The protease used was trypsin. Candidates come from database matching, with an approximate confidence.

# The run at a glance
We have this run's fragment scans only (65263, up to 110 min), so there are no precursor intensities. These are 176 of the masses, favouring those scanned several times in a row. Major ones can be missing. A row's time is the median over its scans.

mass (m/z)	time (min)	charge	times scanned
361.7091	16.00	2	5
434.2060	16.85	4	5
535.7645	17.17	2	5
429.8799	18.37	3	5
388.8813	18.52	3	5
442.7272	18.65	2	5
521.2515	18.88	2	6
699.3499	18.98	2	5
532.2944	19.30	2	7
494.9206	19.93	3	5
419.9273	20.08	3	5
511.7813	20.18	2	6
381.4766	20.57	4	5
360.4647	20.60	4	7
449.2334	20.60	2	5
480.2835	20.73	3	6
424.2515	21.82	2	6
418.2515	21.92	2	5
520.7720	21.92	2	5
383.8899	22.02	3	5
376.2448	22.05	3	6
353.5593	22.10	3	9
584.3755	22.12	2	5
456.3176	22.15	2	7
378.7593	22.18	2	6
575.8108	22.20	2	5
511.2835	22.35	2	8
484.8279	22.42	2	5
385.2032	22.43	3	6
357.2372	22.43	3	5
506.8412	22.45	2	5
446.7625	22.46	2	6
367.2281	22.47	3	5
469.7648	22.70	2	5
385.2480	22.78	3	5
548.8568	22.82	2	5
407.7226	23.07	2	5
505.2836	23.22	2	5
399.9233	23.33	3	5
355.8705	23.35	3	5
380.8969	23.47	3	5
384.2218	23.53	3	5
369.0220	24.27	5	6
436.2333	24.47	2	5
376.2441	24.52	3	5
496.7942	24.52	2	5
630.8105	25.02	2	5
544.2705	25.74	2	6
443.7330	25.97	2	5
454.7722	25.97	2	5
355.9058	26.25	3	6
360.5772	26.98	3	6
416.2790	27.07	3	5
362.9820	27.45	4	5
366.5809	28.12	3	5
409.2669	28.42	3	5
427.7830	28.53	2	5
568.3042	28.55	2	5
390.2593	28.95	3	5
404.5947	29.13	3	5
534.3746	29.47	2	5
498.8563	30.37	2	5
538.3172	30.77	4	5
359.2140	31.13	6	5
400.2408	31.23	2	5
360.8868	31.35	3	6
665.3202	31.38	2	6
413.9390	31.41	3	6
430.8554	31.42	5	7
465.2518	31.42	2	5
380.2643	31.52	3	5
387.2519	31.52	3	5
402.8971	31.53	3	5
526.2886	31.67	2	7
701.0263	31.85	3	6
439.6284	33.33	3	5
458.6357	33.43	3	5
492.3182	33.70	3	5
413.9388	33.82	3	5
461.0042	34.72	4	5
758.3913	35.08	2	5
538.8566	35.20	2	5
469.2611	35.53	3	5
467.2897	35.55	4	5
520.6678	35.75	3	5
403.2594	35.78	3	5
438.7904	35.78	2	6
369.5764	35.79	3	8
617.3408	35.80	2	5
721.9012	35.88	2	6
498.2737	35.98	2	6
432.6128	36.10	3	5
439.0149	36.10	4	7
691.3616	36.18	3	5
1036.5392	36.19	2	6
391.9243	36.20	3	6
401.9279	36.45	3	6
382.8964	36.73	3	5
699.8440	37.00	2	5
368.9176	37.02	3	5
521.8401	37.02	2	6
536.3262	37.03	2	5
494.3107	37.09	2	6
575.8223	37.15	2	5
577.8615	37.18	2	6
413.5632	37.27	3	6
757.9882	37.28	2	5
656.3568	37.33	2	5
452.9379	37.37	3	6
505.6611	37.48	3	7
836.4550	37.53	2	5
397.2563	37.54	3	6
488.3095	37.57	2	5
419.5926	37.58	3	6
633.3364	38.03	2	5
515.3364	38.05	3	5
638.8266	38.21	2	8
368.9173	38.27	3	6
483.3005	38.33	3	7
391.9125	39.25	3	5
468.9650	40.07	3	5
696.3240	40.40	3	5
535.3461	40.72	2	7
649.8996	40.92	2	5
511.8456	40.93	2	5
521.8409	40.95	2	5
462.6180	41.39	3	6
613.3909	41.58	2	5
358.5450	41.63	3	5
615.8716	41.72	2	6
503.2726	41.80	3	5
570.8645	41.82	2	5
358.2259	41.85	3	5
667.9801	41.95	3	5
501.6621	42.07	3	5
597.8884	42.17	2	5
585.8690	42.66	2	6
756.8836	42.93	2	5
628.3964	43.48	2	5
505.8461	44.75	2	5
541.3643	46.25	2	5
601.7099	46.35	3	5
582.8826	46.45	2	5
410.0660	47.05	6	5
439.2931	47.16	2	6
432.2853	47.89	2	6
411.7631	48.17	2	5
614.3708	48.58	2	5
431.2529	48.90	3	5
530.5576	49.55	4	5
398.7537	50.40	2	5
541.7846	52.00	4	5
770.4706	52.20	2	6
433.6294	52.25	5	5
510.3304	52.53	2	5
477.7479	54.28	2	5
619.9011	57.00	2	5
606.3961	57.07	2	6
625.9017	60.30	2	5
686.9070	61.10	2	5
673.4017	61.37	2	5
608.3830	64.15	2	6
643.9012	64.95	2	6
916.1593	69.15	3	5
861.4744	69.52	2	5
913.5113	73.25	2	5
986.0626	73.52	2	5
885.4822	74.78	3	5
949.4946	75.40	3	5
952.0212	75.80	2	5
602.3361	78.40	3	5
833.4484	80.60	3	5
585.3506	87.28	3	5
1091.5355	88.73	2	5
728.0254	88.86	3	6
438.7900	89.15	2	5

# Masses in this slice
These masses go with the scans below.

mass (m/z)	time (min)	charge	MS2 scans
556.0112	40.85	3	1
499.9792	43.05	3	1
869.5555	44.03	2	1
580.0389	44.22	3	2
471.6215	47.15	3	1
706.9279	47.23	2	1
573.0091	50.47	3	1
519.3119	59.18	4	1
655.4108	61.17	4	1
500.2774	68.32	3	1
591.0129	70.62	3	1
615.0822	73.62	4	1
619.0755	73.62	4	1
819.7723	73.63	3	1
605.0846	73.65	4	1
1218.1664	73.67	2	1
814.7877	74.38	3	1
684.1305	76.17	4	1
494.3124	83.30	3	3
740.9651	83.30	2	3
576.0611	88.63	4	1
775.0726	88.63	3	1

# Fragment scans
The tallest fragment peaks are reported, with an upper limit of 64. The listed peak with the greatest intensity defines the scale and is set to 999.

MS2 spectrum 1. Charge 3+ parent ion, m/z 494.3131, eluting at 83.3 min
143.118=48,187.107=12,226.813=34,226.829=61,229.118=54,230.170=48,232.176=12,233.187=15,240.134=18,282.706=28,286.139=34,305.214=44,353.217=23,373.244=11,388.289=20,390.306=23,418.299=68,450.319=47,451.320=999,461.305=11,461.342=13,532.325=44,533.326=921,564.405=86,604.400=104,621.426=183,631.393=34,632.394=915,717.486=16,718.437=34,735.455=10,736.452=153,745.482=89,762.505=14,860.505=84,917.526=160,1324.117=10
Sequence: [TMTpro]-LDVLDGLK[TMTpro] (confidence 99%)
Fragment annotation: [(229.118, "int LD"), (282.706, "y2 2+"), (286.139, "int LDG"), (305.214, "tag ion"), (390.306, "a1"), (418.299, "b1"), (451.320, "y1"), (532.325, "y7 2+"), (533.326, "b2"), (564.405, "y2"), (604.400, "a3"), (621.426, "y3"), (632.394, "b3"), (717.486, "a4"), (718.437, "y4-H2O"), (736.452, "y4"), (745.482, "b4"), (860.505, "b5"), (917.526, "b6")]

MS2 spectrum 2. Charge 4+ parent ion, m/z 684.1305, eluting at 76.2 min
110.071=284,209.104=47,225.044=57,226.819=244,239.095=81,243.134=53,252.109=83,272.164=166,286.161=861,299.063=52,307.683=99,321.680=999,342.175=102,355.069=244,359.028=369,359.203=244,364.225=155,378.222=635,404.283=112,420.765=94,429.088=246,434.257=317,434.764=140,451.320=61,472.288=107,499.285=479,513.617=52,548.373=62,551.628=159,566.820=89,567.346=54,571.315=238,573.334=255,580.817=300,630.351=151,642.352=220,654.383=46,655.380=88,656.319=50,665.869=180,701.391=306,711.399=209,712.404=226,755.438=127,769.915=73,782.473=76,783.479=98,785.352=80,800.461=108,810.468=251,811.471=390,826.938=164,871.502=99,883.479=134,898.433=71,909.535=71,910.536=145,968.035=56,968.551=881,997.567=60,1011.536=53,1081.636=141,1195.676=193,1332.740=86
Sequence: [TMTpro]-EHALIEYVAAHNLPAVQTLPSR (confidence 99%)
Fragment annotation: [(110.071, "immonium H"), (209.104, "int HA"), (243.134, "int IE"), (252.109, "int HN"), (286.161, "b2 2+"), (321.680, "b3 2+"), (342.175, "y3-NH3"), (359.203, "y3"), (378.222, "b4 2+"), (434.257, "b1"), (434.764, "b5 2+"), (472.288, "y4"), (499.285, "b6 2+"), (513.617, "b11 3+"), (551.628, "b12 3+"), (571.315, "b2"), (573.334, "y5"), (580.817, "b7 2+"), (630.351, "b8 2+"), (642.352, "b3"), (665.869, "b9 2+"), (701.391, "y6"), (755.438, "b4"), (769.915, "b11 2+"), (800.461, "y7"), (826.938, "b12 2+"), (871.502, "y8"), (883.479, "b13 2+"), (968.551, "y9"), (997.567, "b6"), (1081.636, "y10"), (1195.676, "y11"), (1332.740, "y12")]

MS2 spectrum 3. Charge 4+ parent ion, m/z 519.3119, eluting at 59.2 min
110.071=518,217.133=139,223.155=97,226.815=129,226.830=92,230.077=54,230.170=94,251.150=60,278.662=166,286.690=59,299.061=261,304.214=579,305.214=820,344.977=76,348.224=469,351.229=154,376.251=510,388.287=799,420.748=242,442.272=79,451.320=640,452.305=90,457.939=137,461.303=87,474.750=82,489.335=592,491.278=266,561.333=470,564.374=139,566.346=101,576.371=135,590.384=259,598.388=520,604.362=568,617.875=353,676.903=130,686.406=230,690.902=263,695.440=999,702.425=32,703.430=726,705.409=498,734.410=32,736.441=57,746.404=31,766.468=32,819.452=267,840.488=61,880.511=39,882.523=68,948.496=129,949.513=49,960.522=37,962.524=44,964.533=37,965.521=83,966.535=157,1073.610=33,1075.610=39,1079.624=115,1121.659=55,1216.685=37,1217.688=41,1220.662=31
Sequence: [TMTpro]-EGLVHISQIADK[TMTpro]R (confidence 99%)
Fragment annotation: [(110.071, "immonium H"), (304.214, "y2 2+"), (305.214, "tag ion"), (420.748, "b5 2+"), (457.939, "y9 3+"), (491.278, "b2"), (561.333, "y7 2+"), (576.371, "a3"), (604.362, "b3"), (617.875, "y8 2+"), (686.406, "y9 2+"), (703.430, "b4"), (734.410, "b11 2+"), (840.488, "b5"), (1121.659, "y7")]

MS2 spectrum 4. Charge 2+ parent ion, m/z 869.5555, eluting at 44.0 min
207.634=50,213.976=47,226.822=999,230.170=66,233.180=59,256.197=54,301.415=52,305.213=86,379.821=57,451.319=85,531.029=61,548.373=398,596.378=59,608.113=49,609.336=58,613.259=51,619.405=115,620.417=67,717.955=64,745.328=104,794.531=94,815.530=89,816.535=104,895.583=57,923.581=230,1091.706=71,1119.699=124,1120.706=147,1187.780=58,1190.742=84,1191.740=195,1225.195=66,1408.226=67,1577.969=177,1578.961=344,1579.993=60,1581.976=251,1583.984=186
Sequence: [TMTpro]-GK[TMTpro]EPVAPK[TMTpro] (confidence 99%)
Fragment annotation: [(305.213, "tag ion"), (451.319, "y1"), (548.373, "y2"), (619.405, "y3"), (794.531, "b2"), (815.530, "y5"), (895.583, "a3"), (923.581, "b3"), (1091.706, "a5"), (1119.699, "b5"), (1120.706, "b5 isotope"), (1190.742, "b6")]

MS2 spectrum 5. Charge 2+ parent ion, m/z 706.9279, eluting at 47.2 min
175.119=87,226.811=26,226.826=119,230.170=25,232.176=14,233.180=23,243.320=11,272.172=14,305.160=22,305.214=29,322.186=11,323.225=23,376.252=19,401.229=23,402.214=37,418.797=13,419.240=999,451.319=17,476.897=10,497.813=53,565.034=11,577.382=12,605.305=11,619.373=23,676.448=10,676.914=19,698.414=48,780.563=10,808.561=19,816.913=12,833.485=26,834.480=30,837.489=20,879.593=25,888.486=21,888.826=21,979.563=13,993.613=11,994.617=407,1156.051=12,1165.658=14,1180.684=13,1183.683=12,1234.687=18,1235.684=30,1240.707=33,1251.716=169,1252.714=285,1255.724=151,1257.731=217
Sequence: [TMTpro]-AK[TMTpro]ADPFR (confidence 99%)
Fragment annotation: [(175.119, "y1"), (305.160, "y2-NH3"), (305.214, "tag ion"), (322.186, "y2"), (376.252, "b1"), (401.229, "y3-H2O"), (402.214, "y3-NH3"), (419.240, "y3"), (497.813, "b4 2+"), (605.305, "y5"), (619.373, "int K[TMTpro]AD"), (698.414, "precursor-NH3 2+"), (780.563, "a2"), (808.561, "b2"), (879.593, "b3"), (994.617, "b4")]

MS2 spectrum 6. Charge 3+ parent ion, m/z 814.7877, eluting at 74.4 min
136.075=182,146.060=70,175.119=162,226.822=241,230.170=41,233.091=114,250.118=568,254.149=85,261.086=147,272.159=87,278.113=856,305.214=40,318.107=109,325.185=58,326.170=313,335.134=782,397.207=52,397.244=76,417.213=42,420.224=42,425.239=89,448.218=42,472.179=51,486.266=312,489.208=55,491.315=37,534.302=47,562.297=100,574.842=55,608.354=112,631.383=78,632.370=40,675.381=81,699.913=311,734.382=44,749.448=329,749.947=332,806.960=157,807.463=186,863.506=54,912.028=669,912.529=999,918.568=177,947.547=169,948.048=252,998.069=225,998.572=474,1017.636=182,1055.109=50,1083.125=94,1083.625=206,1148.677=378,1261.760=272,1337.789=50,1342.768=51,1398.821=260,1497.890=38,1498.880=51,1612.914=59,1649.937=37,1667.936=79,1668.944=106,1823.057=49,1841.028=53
Sequence: NYGITAPIDVHLMVK[TMTpro]PVDR (confidence 99%)
Fragment annotation: [(136.075, "immonium Y"), (175.119, "y1"), (250.118, "a2"), (254.149, "int GIT-H2O"), (261.086, "b2-NH3"), (272.159, "int GIT"), (278.113, "b2"), (305.214, "tag ion"), (318.107, "b3-NH3"), (326.170, "int PID"), (335.134, "b3"), (397.207, "int APID"), (420.224, "a4"), (425.239, "int PIDV"), (448.218, "b4"), (486.266, "y4"), (562.297, "int PIDVH"), (574.842, "y7 2+"), (631.383, "y8 2+"), (675.381, "int PIDVHL"), (699.913, "y9 2+"), (749.448, "y10 2+"), (749.947, "y10 2+ isotope"), (806.960, "y11 2+"), (807.463, "y11 2+ isotope"), (863.506, "y12 2+"), (912.028, "y13 2+"), (912.529, "y13 2+ isotope"), (918.568, "y5"), (947.547, "y14 2+"), (948.048, "y14 2+ isotope"), (998.069, "y15 2+"), (998.572, "y15 2+ isotope"), (1017.636, "y6"), (1083.125, "y17 2+"), (1083.625, "y17 2+ isotope"), (1148.677, "y7"), (1261.760, "y8"), (1398.821, "y9"), (1497.890, "y10"), (1612.914, "y11"), (1823.057, "y13")]

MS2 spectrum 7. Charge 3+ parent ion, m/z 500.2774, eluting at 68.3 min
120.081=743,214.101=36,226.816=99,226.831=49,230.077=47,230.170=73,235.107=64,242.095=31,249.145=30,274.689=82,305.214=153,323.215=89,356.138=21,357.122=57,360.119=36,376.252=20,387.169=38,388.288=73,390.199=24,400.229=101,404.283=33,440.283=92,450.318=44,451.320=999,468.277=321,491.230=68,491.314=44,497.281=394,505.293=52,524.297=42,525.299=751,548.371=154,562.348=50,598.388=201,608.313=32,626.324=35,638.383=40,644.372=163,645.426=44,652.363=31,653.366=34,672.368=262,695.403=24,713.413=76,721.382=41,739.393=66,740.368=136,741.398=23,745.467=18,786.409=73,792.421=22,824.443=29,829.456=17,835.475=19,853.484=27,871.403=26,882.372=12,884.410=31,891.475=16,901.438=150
Sequence: [TMTpro]-YGFNDFK[TMTpro] (confidence 98%)
Fragment annotation: [(120.081, "immonium F"), (230.077, "int ND"), (305.214, "tag ion"), (440.283, "a1"), (451.320, "y1"), (468.277, "b1"), (525.299, "b2"), (598.388, "y2"), (644.372, "a3"), (672.368, "b3"), (695.403, "y3-H2O"), (713.413, "y3"), (786.409, "b4"), (884.410, "b5-NH3"), (901.438, "b5")]

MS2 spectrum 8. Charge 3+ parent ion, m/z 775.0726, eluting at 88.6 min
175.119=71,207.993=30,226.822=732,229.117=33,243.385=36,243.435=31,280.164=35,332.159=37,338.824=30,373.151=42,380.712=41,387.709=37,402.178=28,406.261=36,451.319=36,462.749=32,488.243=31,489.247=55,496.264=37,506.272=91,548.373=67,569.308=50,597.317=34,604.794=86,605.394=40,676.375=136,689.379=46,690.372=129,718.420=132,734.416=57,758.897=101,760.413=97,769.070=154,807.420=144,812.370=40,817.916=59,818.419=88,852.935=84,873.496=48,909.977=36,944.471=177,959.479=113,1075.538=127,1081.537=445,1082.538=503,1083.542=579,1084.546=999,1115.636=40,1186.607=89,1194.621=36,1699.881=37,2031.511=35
Sequence: [TMTpro]-TGPEAILELEHMGLPFSR, carrying a sodium ion in place of a proton (+21.982 Da) at an undetermined site (confidence 90%)
Fragment annotation: [(175.119, "y1"), (332.159, "int PFS"), (406.261, "b1"), (489.247, "y4-NH3"), (506.272, "y4"), (676.375, "y6"), (689.379, "b4"), (758.897, "b11 2+"), (760.413, "b5"), (769.070, "precursor-H2O 3+"), (807.420, "y7"), (817.916, "y14 2+"), (818.419, "y14 2+ isotope"), (852.935, "b13 2+"), (873.496, "b6"), (944.471, "y8"), (959.479, "y17 2+"), (1186.607, "y10")]

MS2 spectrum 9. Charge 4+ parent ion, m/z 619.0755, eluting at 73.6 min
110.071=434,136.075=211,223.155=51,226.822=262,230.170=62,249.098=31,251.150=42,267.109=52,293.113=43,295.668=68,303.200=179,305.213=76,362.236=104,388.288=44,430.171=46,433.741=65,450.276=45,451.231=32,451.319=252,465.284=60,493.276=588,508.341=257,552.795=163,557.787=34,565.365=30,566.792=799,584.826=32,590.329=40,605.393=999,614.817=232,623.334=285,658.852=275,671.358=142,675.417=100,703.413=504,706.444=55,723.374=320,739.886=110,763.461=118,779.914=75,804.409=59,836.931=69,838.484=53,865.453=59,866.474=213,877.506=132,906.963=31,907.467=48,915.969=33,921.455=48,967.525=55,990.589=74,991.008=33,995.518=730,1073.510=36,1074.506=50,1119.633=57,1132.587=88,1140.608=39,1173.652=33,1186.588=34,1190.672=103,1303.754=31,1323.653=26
Sequence: [TMTpro]-GMPLYEHIAELNGTPGK[TMTpro] and a potassium ion in place of a proton (+37.956 Da), position not fixed by the fragments (confidence 90%)
Fragment annotation: [(110.071, "immonium H"), (136.075, "immonium Y"), (223.155, "int HI-CO"), (249.098, "int EH-H2O"), (251.150, "int HI"), (267.109, "int EH"), (293.113, "int YE"), (303.200, "y3 2+"), (305.213, "tag ion"), (362.236, "b1"), (430.171, "int YEH"), (451.231, "int EHIA"), (451.319, "y1"), (465.284, "a2"), (493.276, "b2"), (508.341, "y2"), (557.787, "b7-H2O 2+"), (566.792, "b7 2+"), (590.329, "b3"), (605.393, "y3"), (614.817, "y9 2+"), (623.334, "b8 2+"), (658.852, "b9 2+"), (671.358, "y10 2+"), (675.417, "a4"), (703.413, "b4"), (706.444, "y4"), (739.886, "y11 2+"), (763.461, "y5"), (804.409, "y12 2+"), (838.484, "a5"), (866.474, "b5"), (877.506, "y6"), (967.525, "a6"), (990.589, "y7"), (991.008, "y15 2+"), (995.518, "b6"), (1132.587, "b7")]

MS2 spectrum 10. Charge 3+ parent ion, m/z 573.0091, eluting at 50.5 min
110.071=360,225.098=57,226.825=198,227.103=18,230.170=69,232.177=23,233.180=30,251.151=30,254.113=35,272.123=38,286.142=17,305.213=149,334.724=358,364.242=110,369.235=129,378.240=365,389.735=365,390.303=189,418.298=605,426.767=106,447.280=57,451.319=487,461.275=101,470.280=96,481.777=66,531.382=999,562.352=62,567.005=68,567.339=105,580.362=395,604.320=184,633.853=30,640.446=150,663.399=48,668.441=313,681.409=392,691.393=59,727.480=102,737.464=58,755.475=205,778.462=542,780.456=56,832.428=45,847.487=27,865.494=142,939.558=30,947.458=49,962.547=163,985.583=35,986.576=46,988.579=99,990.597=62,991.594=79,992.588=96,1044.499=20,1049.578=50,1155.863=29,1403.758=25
Sequence: [TMTpro]-ILHSPSPTEK[TMTpro] (confidence 99%)
Fragment annotation: [(110.071, "immonium H"), (225.098, "int HS"), (251.151, "int LH"), (254.113, "int SPS-H2O"), (272.123, "int SPS"), (286.142, "int SPT"), (305.213, "tag ion"), (334.724, "b3 2+"), (369.235, "b4-H2O 2+"), (378.240, "b4 2+"), (389.735, "y4 2+"), (390.303, "a1"), (418.298, "b1"), (426.767, "b5 2+"), (451.319, "y1"), (461.275, "b6-H2O 2+"), (470.280, "b6 2+"), (481.777, "y6 2+"), (531.382, "b2"), (562.352, "y2-H2O"), (567.005, "precursor-H2O 3+"), (567.339, "precursor-NH3 3+"), (580.362, "y2"), (633.853, "b9 2+"), (640.446, "a3"), (663.399, "y3-H2O"), (668.441, "b3"), (681.409, "y3"), (727.480, "a4"), (737.464, "b4-H2O"), (755.475, "b4"), (778.462, "y4"), (847.487, "y5-H2O"), (865.494, "y5"), (939.558, "b6"), (962.547, "y6"), (1049.578, "y7")]

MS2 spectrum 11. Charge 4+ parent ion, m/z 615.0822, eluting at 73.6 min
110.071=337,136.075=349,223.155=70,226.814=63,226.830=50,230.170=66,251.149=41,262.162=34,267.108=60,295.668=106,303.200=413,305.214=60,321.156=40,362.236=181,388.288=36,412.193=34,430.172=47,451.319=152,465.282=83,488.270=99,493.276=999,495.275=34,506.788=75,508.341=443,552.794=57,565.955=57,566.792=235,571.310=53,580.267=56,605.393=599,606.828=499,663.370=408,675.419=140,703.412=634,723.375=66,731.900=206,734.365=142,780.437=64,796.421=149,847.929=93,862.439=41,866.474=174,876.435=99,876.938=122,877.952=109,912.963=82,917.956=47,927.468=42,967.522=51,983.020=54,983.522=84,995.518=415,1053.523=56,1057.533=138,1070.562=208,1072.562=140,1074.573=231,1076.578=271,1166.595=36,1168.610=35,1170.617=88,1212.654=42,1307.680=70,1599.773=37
Relative to scan 9, this peptide measures about 15.97 Da lighter. Shared peaks include that scan's b4, b5, b6, b7 2+, y1, y2, y3 and y3 2+. Shifted by that mass, divided by the ion's charge: scan 9's y9 2+ to 606.828, y10 2+ to 663.370, y11 2+ to 731.900, y12 2+ to 796.421, y15 2+ to 983.020.
Sequence: [TMTpro]-GMPLYEHIAELNGTPGK[TMTpro] + a sodium ion in place of a proton (+21.982 Da) (site open) (confidence 90%)
Fragment annotation: [(110.071, "immonium H"), (136.075, "immonium Y"), (223.155, "int HI-CO"), (251.149, "int HI"), (267.108, "int EH"), (303.200, "y3 2+"), (305.214, "tag ion"), (362.236, "b1"), (430.172, "int YEH"), (451.319, "y1"), (465.282, "a2"), (488.270, "y11 3+"), (493.276, "b2"), (508.341, "y2"), (566.792, "b7 2+"), (571.310, "y8 2+"), (605.393, "y3"), (606.828, "y9 2+"), (663.370, "y10 2+"), (675.419, "a4"), (703.412, "b4"), (731.900, "y11 2+"), (734.365, "b10 2+"), (796.421, "y12 2+"), (847.929, "b12 2+"), (866.474, "b5"), (876.435, "b13 2+"), (876.938, "b13 2+ isotope"), (877.952, "y13 2+"), (917.956, "b14-H2O 2+"), (967.522, "a6"), (983.020, "y15 2+"), (983.522, "y15 2+ isotope"), (995.518, "b6"), (1212.654, "y9")]

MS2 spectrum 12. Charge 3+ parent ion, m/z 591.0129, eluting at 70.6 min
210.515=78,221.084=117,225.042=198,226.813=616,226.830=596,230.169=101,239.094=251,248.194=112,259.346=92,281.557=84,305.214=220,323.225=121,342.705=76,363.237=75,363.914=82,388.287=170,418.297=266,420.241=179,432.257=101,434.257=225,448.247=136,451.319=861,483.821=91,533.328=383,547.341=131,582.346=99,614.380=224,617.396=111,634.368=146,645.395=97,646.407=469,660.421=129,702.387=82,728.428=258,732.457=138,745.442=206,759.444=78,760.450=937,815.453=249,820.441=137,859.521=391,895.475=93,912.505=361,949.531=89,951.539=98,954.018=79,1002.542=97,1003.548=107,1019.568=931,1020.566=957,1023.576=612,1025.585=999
Sequence: [TMTpro]-DLLNVPSNYK[TMTpro] (confidence 99%)
Fragment annotation: [(305.214, "tag ion"), (420.241, "b1"), (448.247, "y5-NH3 2+"), (451.319, "y1"), (533.328, "b2"), (614.380, "y2"), (646.407, "b3"), (728.428, "y3"), (732.457, "a4"), (760.450, "b4"), (815.453, "y4"), (859.521, "b5"), (895.475, "y5-NH3"), (912.505, "y5"), (1025.585, "b7-H2O")]

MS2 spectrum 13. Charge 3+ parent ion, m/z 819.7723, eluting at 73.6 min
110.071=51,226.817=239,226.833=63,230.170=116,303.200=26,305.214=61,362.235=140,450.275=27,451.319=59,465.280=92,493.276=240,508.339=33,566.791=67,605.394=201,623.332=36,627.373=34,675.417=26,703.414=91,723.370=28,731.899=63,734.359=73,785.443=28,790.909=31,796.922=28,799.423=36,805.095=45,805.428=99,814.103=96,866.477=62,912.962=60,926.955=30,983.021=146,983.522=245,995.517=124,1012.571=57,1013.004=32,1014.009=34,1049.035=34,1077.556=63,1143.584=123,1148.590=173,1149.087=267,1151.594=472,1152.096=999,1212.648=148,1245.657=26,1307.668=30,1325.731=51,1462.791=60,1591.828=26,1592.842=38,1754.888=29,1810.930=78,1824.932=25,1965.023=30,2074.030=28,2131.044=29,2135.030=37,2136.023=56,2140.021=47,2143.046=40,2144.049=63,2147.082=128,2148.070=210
Same neutral mass as scan 11, in a different charge state and at about the same time. The peaks in common include scan 11's b10 2+, y1, y2, y3, y3 2+, y9, y11 2+ and y15 2+.
Sequence: [TMTpro]-GMPLYEHIAELNGTPGK[TMTpro] with a sodium ion in place of a proton (+21.982 Da) (unlocalised) (confidence 90%)
Fragment annotation: [(110.071, "immonium H"), (303.200, "y3 2+"), (305.214, "tag ion"), (362.235, "b1"), (451.319, "y1"), (465.280, "a2"), (493.276, "b2"), (508.339, "y2"), (566.791, "b7 2+"), (605.394, "y3"), (623.332, "b8 2+"), (675.417, "a4"), (703.414, "b4"), (731.899, "y11 2+"), (734.359, "b10 2+"), (790.909, "b11 2+"), (814.103, "precursor-NH3 3+"), (866.477, "b5"), (926.955, "b14 2+"), (983.021, "y15 2+"), (983.522, "y15 2+ isotope"), (995.517, "b6"), (1212.648, "y9"), (1245.657, "b8"), (1325.731, "y10"), (1462.791, "y11"), (1591.828, "y12"), (1592.842, "y12 isotope"), (1754.888, "y13"), (1965.023, "y15")]

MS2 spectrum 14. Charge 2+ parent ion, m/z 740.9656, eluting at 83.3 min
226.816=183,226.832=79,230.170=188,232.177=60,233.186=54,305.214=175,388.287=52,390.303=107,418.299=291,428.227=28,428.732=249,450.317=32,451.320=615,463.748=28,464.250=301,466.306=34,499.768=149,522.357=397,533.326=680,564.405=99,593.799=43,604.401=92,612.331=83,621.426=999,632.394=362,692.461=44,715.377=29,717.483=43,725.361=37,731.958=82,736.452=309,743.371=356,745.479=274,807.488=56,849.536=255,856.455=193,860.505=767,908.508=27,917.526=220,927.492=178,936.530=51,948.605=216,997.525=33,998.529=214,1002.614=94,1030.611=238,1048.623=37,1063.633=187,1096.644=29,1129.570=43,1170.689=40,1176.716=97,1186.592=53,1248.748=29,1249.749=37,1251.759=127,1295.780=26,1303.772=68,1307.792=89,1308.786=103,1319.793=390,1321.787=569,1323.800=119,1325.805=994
The same neutral mass as scan 1, in a different charge state and at about the same time. Shared peaks include scan 1's b3, b4, b5, b6, y1, y2, y3 and y4.
Sequence: [TMTpro]-LDVLDGLK[TMTpro] (confidence 99%)
Fragment annotation: [(305.214, "tag ion"), (390.303, "a1"), (418.299, "b1"), (451.320, "y1"), (533.326, "b2"), (564.405, "y2"), (604.401, "a3"), (621.426, "y3"), (632.394, "b3"), (717.483, "a4"), (731.958, "precursor-H2O 2+"), (736.452, "y4"), (745.479, "b4"), (849.536, "y5"), (860.505, "b5"), (917.526, "b6"), (948.605, "y6"), (1002.614, "a7"), (1030.611, "b7"), (1063.633, "y7")]
Probably co-isolated: [TMTpro]-YGSMIAAMGVEDAVAK[TMTpro] (3+, m/z 741.07): y2 522.357, b3 612.331, y4 692.461, b4 743.371, y5 807.488, b5 856.455, b6 927.492, y6 936.530, b7 998.529, b8 1129.570, b9 1186.592

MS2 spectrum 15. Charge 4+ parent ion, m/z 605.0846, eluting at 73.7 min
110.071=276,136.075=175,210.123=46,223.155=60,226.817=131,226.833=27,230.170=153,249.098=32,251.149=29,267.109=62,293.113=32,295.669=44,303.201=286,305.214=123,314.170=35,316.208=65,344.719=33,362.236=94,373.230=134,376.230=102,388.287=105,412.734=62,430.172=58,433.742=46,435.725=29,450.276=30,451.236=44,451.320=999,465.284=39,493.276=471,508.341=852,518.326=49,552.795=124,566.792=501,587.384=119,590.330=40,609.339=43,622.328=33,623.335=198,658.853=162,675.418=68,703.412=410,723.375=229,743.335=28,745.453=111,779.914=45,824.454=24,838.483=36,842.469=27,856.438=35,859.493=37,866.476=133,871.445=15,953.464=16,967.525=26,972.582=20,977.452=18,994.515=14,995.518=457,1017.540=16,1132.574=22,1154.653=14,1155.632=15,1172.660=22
Against scan 13, the neutral mass is about 39.99 Da lighter. The peaks in common include that scan's b4, b5, b6, b7 2+, b8 2+, y1, y2 and y3 2+. Shifted by that mass: scan 13's y9 to 1172.660.
Sequence: [TMTpro]-GMPLYEHIAELNGT[Dehydrated]PGK[TMTpro] (confidence 90%)
Fragment annotation: [(110.071, "immonium H"), (136.075, "immonium Y"), (223.155, "int HI-CO"), (249.098, "int EH-H2O"), (251.149, "int HI"), (267.109, "int EH"), (293.113, "int YE"), (303.201, "y3 2+"), (305.214, "tag ion"), (314.170, "int IAE"), (344.719, "y4 2+"), (362.236, "b1"), (373.230, "y5 2+"), (430.172, "int YEH"), (451.320, "y1"), (465.284, "a2"), (493.276, "b2"), (508.341, "y2"), (566.792, "b7 2+"), (587.384, "y3-H2O"), (590.330, "b3"), (623.335, "b8 2+"), (658.853, "b9 2+"), (675.418, "a4"), (703.412, "b4"), (723.375, "b10 2+"), (745.453, "y5"), (779.914, "b11 2+"), (838.483, "a5"), (842.469, "y6-NH3"), (856.438, "b13-H2O 2+"), (859.493, "y6"), (866.476, "b5"), (967.525, "a6"), (972.582, "y7"), (995.518, "b6"), (1132.574, "b7"), (1154.653, "y9-H2O"), (1155.632, "y9-NH3"), (1172.660, "y9")]

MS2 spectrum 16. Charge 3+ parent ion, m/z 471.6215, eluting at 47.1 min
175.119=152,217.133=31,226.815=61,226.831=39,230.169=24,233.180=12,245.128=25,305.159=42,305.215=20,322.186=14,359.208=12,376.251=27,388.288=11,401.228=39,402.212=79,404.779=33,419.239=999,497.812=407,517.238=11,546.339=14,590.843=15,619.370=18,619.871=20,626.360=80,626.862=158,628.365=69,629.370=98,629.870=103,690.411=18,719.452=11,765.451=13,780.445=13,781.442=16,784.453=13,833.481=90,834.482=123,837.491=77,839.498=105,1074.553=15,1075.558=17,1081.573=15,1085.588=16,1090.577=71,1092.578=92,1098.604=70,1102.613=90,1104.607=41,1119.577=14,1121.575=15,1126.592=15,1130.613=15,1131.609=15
Same neutral mass as scan 5, at another charge and at about the same time. Recurring here: that scan's b1, b4 2+, y1, y2 and y3.
Sequence: [TMTpro]-AK[TMTpro]ADPFR (confidence 99%)
Fragment annotation: [(175.119, "y1"), (217.133, "int PF-CO"), (245.128, "int PF"), (305.159, "y2-NH3"), (305.215, "tag ion"), (322.186, "y2"), (376.251, "b1"), (401.228, "y3-H2O"), (402.212, "y3-NH3"), (404.779, "b2 2+"), (419.239, "y3"), (497.812, "b4 2+"), (517.238, "y4-NH3"), (546.339, "b5 2+"), (619.370, "int K[TMTpro]AD"), (619.871, "b6 2+")]

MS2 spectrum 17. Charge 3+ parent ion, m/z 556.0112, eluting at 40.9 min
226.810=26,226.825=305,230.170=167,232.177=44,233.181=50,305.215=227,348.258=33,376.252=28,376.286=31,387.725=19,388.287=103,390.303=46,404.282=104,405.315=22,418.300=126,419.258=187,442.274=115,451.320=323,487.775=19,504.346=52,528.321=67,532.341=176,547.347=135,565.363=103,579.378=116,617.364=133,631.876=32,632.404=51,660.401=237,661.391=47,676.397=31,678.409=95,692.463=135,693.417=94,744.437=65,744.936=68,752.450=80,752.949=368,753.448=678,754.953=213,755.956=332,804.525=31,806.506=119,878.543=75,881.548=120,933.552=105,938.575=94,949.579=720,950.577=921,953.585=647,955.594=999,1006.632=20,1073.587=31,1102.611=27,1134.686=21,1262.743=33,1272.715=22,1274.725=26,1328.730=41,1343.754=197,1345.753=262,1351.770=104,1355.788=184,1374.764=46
Sequence: [TMTpro]-VQQNATLRK[TMTpro] (confidence 85%)
Fragment annotation: [(305.215, "tag ion"), (376.286, "a1"), (404.282, "b1"), (451.320, "y1"), (504.346, "a2"), (532.341, "b2"), (631.876, "y8 2+"), (632.404, "a3"), (660.401, "b3"), (804.525, "y4-NH3"), (1006.632, "y6"), (1134.686, "y7"), (1262.743, "y8")]

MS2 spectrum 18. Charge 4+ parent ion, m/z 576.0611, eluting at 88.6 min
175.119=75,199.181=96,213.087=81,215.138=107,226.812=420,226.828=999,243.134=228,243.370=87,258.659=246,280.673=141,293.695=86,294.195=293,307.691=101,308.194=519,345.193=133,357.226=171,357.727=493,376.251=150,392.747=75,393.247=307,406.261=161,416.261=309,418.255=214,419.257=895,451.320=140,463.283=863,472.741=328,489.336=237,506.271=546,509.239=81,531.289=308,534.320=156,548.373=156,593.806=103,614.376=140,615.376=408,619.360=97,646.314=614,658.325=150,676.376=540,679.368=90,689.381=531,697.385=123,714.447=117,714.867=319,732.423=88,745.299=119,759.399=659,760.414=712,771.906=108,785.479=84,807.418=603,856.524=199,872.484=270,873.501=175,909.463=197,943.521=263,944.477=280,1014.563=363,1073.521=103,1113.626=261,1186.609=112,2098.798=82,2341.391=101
Against scan 8, this peptide measures about 21.98 Da lighter. Recurring here: that scan's b5, b6, y1, y4, y6, y7, y8 and y10.
Sequence: [TMTpro]-TGPEAILELEHMGLPFSR (confidence 99%)
Fragment annotation: [(175.119, "y1"), (406.261, "b1"), (463.283, "b2"), (472.741, "y8 2+"), (506.271, "y4"), (593.806, "y10 2+"), (619.360, "y5"), (658.325, "y11 2+"), (676.376, "y6"), (689.381, "b4"), (714.867, "y12 2+"), (732.423, "a5"), (760.414, "b5"), (807.418, "y7"), (873.501, "b6"), (944.477, "y8"), (1073.521, "y9"), (1186.609, "y10")]

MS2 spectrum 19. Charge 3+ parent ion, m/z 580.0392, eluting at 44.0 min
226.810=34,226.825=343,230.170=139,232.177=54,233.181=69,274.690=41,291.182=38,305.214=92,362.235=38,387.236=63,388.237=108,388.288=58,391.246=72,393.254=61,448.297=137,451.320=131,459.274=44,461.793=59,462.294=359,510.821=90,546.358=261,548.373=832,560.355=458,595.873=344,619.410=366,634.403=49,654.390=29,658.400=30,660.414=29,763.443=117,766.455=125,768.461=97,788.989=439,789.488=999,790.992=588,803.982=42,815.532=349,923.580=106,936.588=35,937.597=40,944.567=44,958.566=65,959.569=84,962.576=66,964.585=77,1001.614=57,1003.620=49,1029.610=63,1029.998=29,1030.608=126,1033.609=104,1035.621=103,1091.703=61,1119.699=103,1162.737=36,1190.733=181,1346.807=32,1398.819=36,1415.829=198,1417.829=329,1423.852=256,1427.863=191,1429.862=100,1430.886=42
The same neutral mass as scan 4, at another charge and at about the same time. Recurring here: scan 4's b3, b5, b6, y1, y2, y3 and y5.
Sequence: [TMTpro]-GK[TMTpro]EPVAPK[TMTpro] (confidence 99%)
Fragment annotation: [(274.690, "y2 2+"), (305.214, "tag ion"), (362.235, "b1"), (451.320, "y1"), (462.294, "b3 2+"), (510.821, "b4 2+"), (548.373, "y2"), (560.355, "b5 2+"), (595.873, "b6 2+"), (619.410, "y3"), (815.532, "y5"), (923.580, "b3"), (944.567, "y6"), (1091.703, "a5"), (1119.699, "b5"), (1162.737, "a6"), (1190.733, "b6")]

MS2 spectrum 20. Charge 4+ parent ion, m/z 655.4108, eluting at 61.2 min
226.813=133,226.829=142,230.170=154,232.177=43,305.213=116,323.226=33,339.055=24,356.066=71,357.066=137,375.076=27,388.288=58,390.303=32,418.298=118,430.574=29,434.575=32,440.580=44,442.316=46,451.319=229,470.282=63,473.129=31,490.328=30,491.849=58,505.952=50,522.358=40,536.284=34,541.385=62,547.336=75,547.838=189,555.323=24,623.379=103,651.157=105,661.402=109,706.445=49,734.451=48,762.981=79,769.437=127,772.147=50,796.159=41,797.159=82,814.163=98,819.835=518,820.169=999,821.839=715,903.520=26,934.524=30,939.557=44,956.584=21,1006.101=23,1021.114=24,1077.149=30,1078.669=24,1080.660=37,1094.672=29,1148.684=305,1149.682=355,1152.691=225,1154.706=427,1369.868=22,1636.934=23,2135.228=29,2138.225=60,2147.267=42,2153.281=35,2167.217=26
Sequence: [TMTpro]-LEK[TMTpro]DLNSEVVK[TMTpro]K[TMTpro] (confidence 99%)
Fragment annotation: [(305.213, "tag ion"), (390.303, "a1"), (418.298, "b1"), (442.316, "y2 2+"), (451.319, "y1"), (490.328, "b3 2+"), (491.849, "y3 2+"), (541.385, "y4 2+"), (547.336, "b2"), (547.838, "b4 2+"), (651.157, "precursor-NH3 4+"), (661.402, "b6 2+"), (706.445, "y7 2+"), (734.451, "y11 3+"), (762.981, "y8 2+"), (769.437, "b8 2+"), (1094.672, "b4"), (1636.934, "b9")]

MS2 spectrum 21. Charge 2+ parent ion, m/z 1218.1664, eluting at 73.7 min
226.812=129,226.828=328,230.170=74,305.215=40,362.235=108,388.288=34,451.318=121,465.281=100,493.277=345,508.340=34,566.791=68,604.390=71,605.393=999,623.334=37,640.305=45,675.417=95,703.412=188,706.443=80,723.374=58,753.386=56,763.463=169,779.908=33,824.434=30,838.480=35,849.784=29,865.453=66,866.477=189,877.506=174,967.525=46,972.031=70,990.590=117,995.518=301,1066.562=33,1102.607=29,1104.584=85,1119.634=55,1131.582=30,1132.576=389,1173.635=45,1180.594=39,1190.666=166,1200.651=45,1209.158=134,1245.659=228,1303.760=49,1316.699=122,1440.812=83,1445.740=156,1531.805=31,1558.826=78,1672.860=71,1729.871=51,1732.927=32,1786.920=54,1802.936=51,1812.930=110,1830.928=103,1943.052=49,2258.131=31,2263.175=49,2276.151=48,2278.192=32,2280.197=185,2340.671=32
Relative to scan 15, this peptide measures about 18.01 Da heavier. Recurring here: scan 15's b5, b6, b7, b8 2+, b10 2+, b11 2+, y1 and y2. Moved by the same mass: scan 15's y5 to 763.463, y6 to 877.506, y7 to 990.590, y9 to 1190.666.
Sequence: [TMTpro]-GMPLYEHIAELNGTPGK[TMTpro] (confidence 99%)
Fragment annotation: [(305.215, "tag ion"), (362.235, "b1"), (451.318, "y1"), (465.281, "a2"), (493.277, "b2"), (508.340, "y2"), (605.393, "y3"), (623.334, "b8 2+"), (640.305, "int PLYEH"), (675.417, "a4"), (703.412, "b4"), (706.443, "y4"), (723.374, "b10 2+"), (763.463, "y5"), (779.908, "b11 2+"), (838.480, "a5"), (865.453, "b13 2+"), (866.477, "b5"), (877.506, "y6"), (967.525, "a6"), (972.031, "y15 2+"), (990.590, "y7"), (995.518, "b6"), (1102.607, "y8-NH3"), (1104.584, "a7"), (1119.634, "y8"), (1132.576, "b7"), (1173.635, "y9-NH3"), (1190.666, "y9"), (1209.158, "precursor-H2O 2+"), (1245.659, "b8"), (1303.760, "y10"), (1316.699, "b9"), (1440.812, "y11"), (1445.740, "b10"), (1558.826, "b11"), (1672.860, "b12"), (1732.927, "y13"), (1802.936, "a14"), (1812.930, "b14-H2O"), (1830.928, "b14"), (1943.052, "y15")]

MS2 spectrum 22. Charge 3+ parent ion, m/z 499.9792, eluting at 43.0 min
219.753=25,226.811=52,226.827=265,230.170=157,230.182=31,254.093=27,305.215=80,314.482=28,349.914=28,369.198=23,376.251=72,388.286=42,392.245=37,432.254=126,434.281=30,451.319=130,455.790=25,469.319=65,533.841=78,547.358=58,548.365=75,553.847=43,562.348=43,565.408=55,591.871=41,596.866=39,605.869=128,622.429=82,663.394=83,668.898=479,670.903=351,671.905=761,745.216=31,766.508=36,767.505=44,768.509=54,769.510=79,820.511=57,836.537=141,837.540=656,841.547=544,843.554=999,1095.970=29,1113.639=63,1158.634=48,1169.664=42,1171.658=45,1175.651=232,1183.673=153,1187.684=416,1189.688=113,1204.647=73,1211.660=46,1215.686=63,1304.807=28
Sequence: [TMTpro]-SLK[TMTpro]EGSIR (confidence 90%)
Fragment annotation: [(305.215, "tag ion"), (392.245, "b1"), (432.254, "y4"), (469.319, "b3 2+"), (533.841, "b4 2+"), (553.847, "y7 2+"), (562.348, "b5 2+"), (596.866, "b6-H2O 2+"), (605.869, "b6 2+")]

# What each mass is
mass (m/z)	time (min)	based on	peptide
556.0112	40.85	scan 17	[TMTpro]-VQQNATLRK[TMTpro]
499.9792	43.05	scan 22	[TMTpro]-SLK[TMTpro]EGSIR
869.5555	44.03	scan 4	[TMTpro]-GK[TMTpro]EPVAPK[TMTpro]
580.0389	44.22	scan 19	[TMTpro]-GK[TMTpro]EPVAPK[TMTpro]
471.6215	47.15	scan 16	[TMTpro]-AK[TMTpro]ADPFR
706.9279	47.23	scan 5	[TMTpro]-AK[TMTpro]ADPFR
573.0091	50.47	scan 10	[TMTpro]-ILHSPSPTEK[TMTpro]
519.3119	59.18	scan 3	[TMTpro]-EGLVHISQIADK[TMTpro]R
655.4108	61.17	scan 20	[TMTpro]-LEK[TMTpro]DLNSEVVK[TMTpro]K[TMTpro]
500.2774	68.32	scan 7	[TMTpro]-YGFNDFK[TMTpro]
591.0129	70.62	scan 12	[TMTpro]-DLLNVPSNYK[TMTpro]
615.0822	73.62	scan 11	[TMTpro]-GMPLYEHIAELNGTPGK[TMTpro] with a sodium ion in place of a proton (+21.982 Da) (unlocalised)
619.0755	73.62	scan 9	[TMTpro]-GMPLYEHIAELNGTPGK[TMTpro] plus a potassium ion in place of a proton (+37.956 Da), site not determined
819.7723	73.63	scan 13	[TMTpro]-GMPLYEHIAELNGTPGK[TMTpro] and a sodium ion in place of a proton (+21.982 Da), position not fixed by the fragments
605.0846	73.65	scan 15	[TMTpro]-GMPLYEHIAELNGT[Dehydrated]PGK[TMTpro]
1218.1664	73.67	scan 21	[TMTpro]-GMPLYEHIAELNGTPGK[TMTpro]
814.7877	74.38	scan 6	NYGITAPIDVHLMVK[TMTpro]PVDR
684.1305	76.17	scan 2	[TMTpro]-EHALIEYVAAHNLPAVQTLPSR
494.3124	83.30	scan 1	[TMTpro]-LDVLDGLK[TMTpro]
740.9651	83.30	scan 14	[TMTpro]-LDVLDGLK[TMTpro]
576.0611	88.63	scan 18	[TMTpro]-TGPEAILELEHMGLPFSR
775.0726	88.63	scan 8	[TMTpro]-TGPEAILELEHMGLPFSR with a sodium ion in place of a proton (+21.982 Da); the site is not settled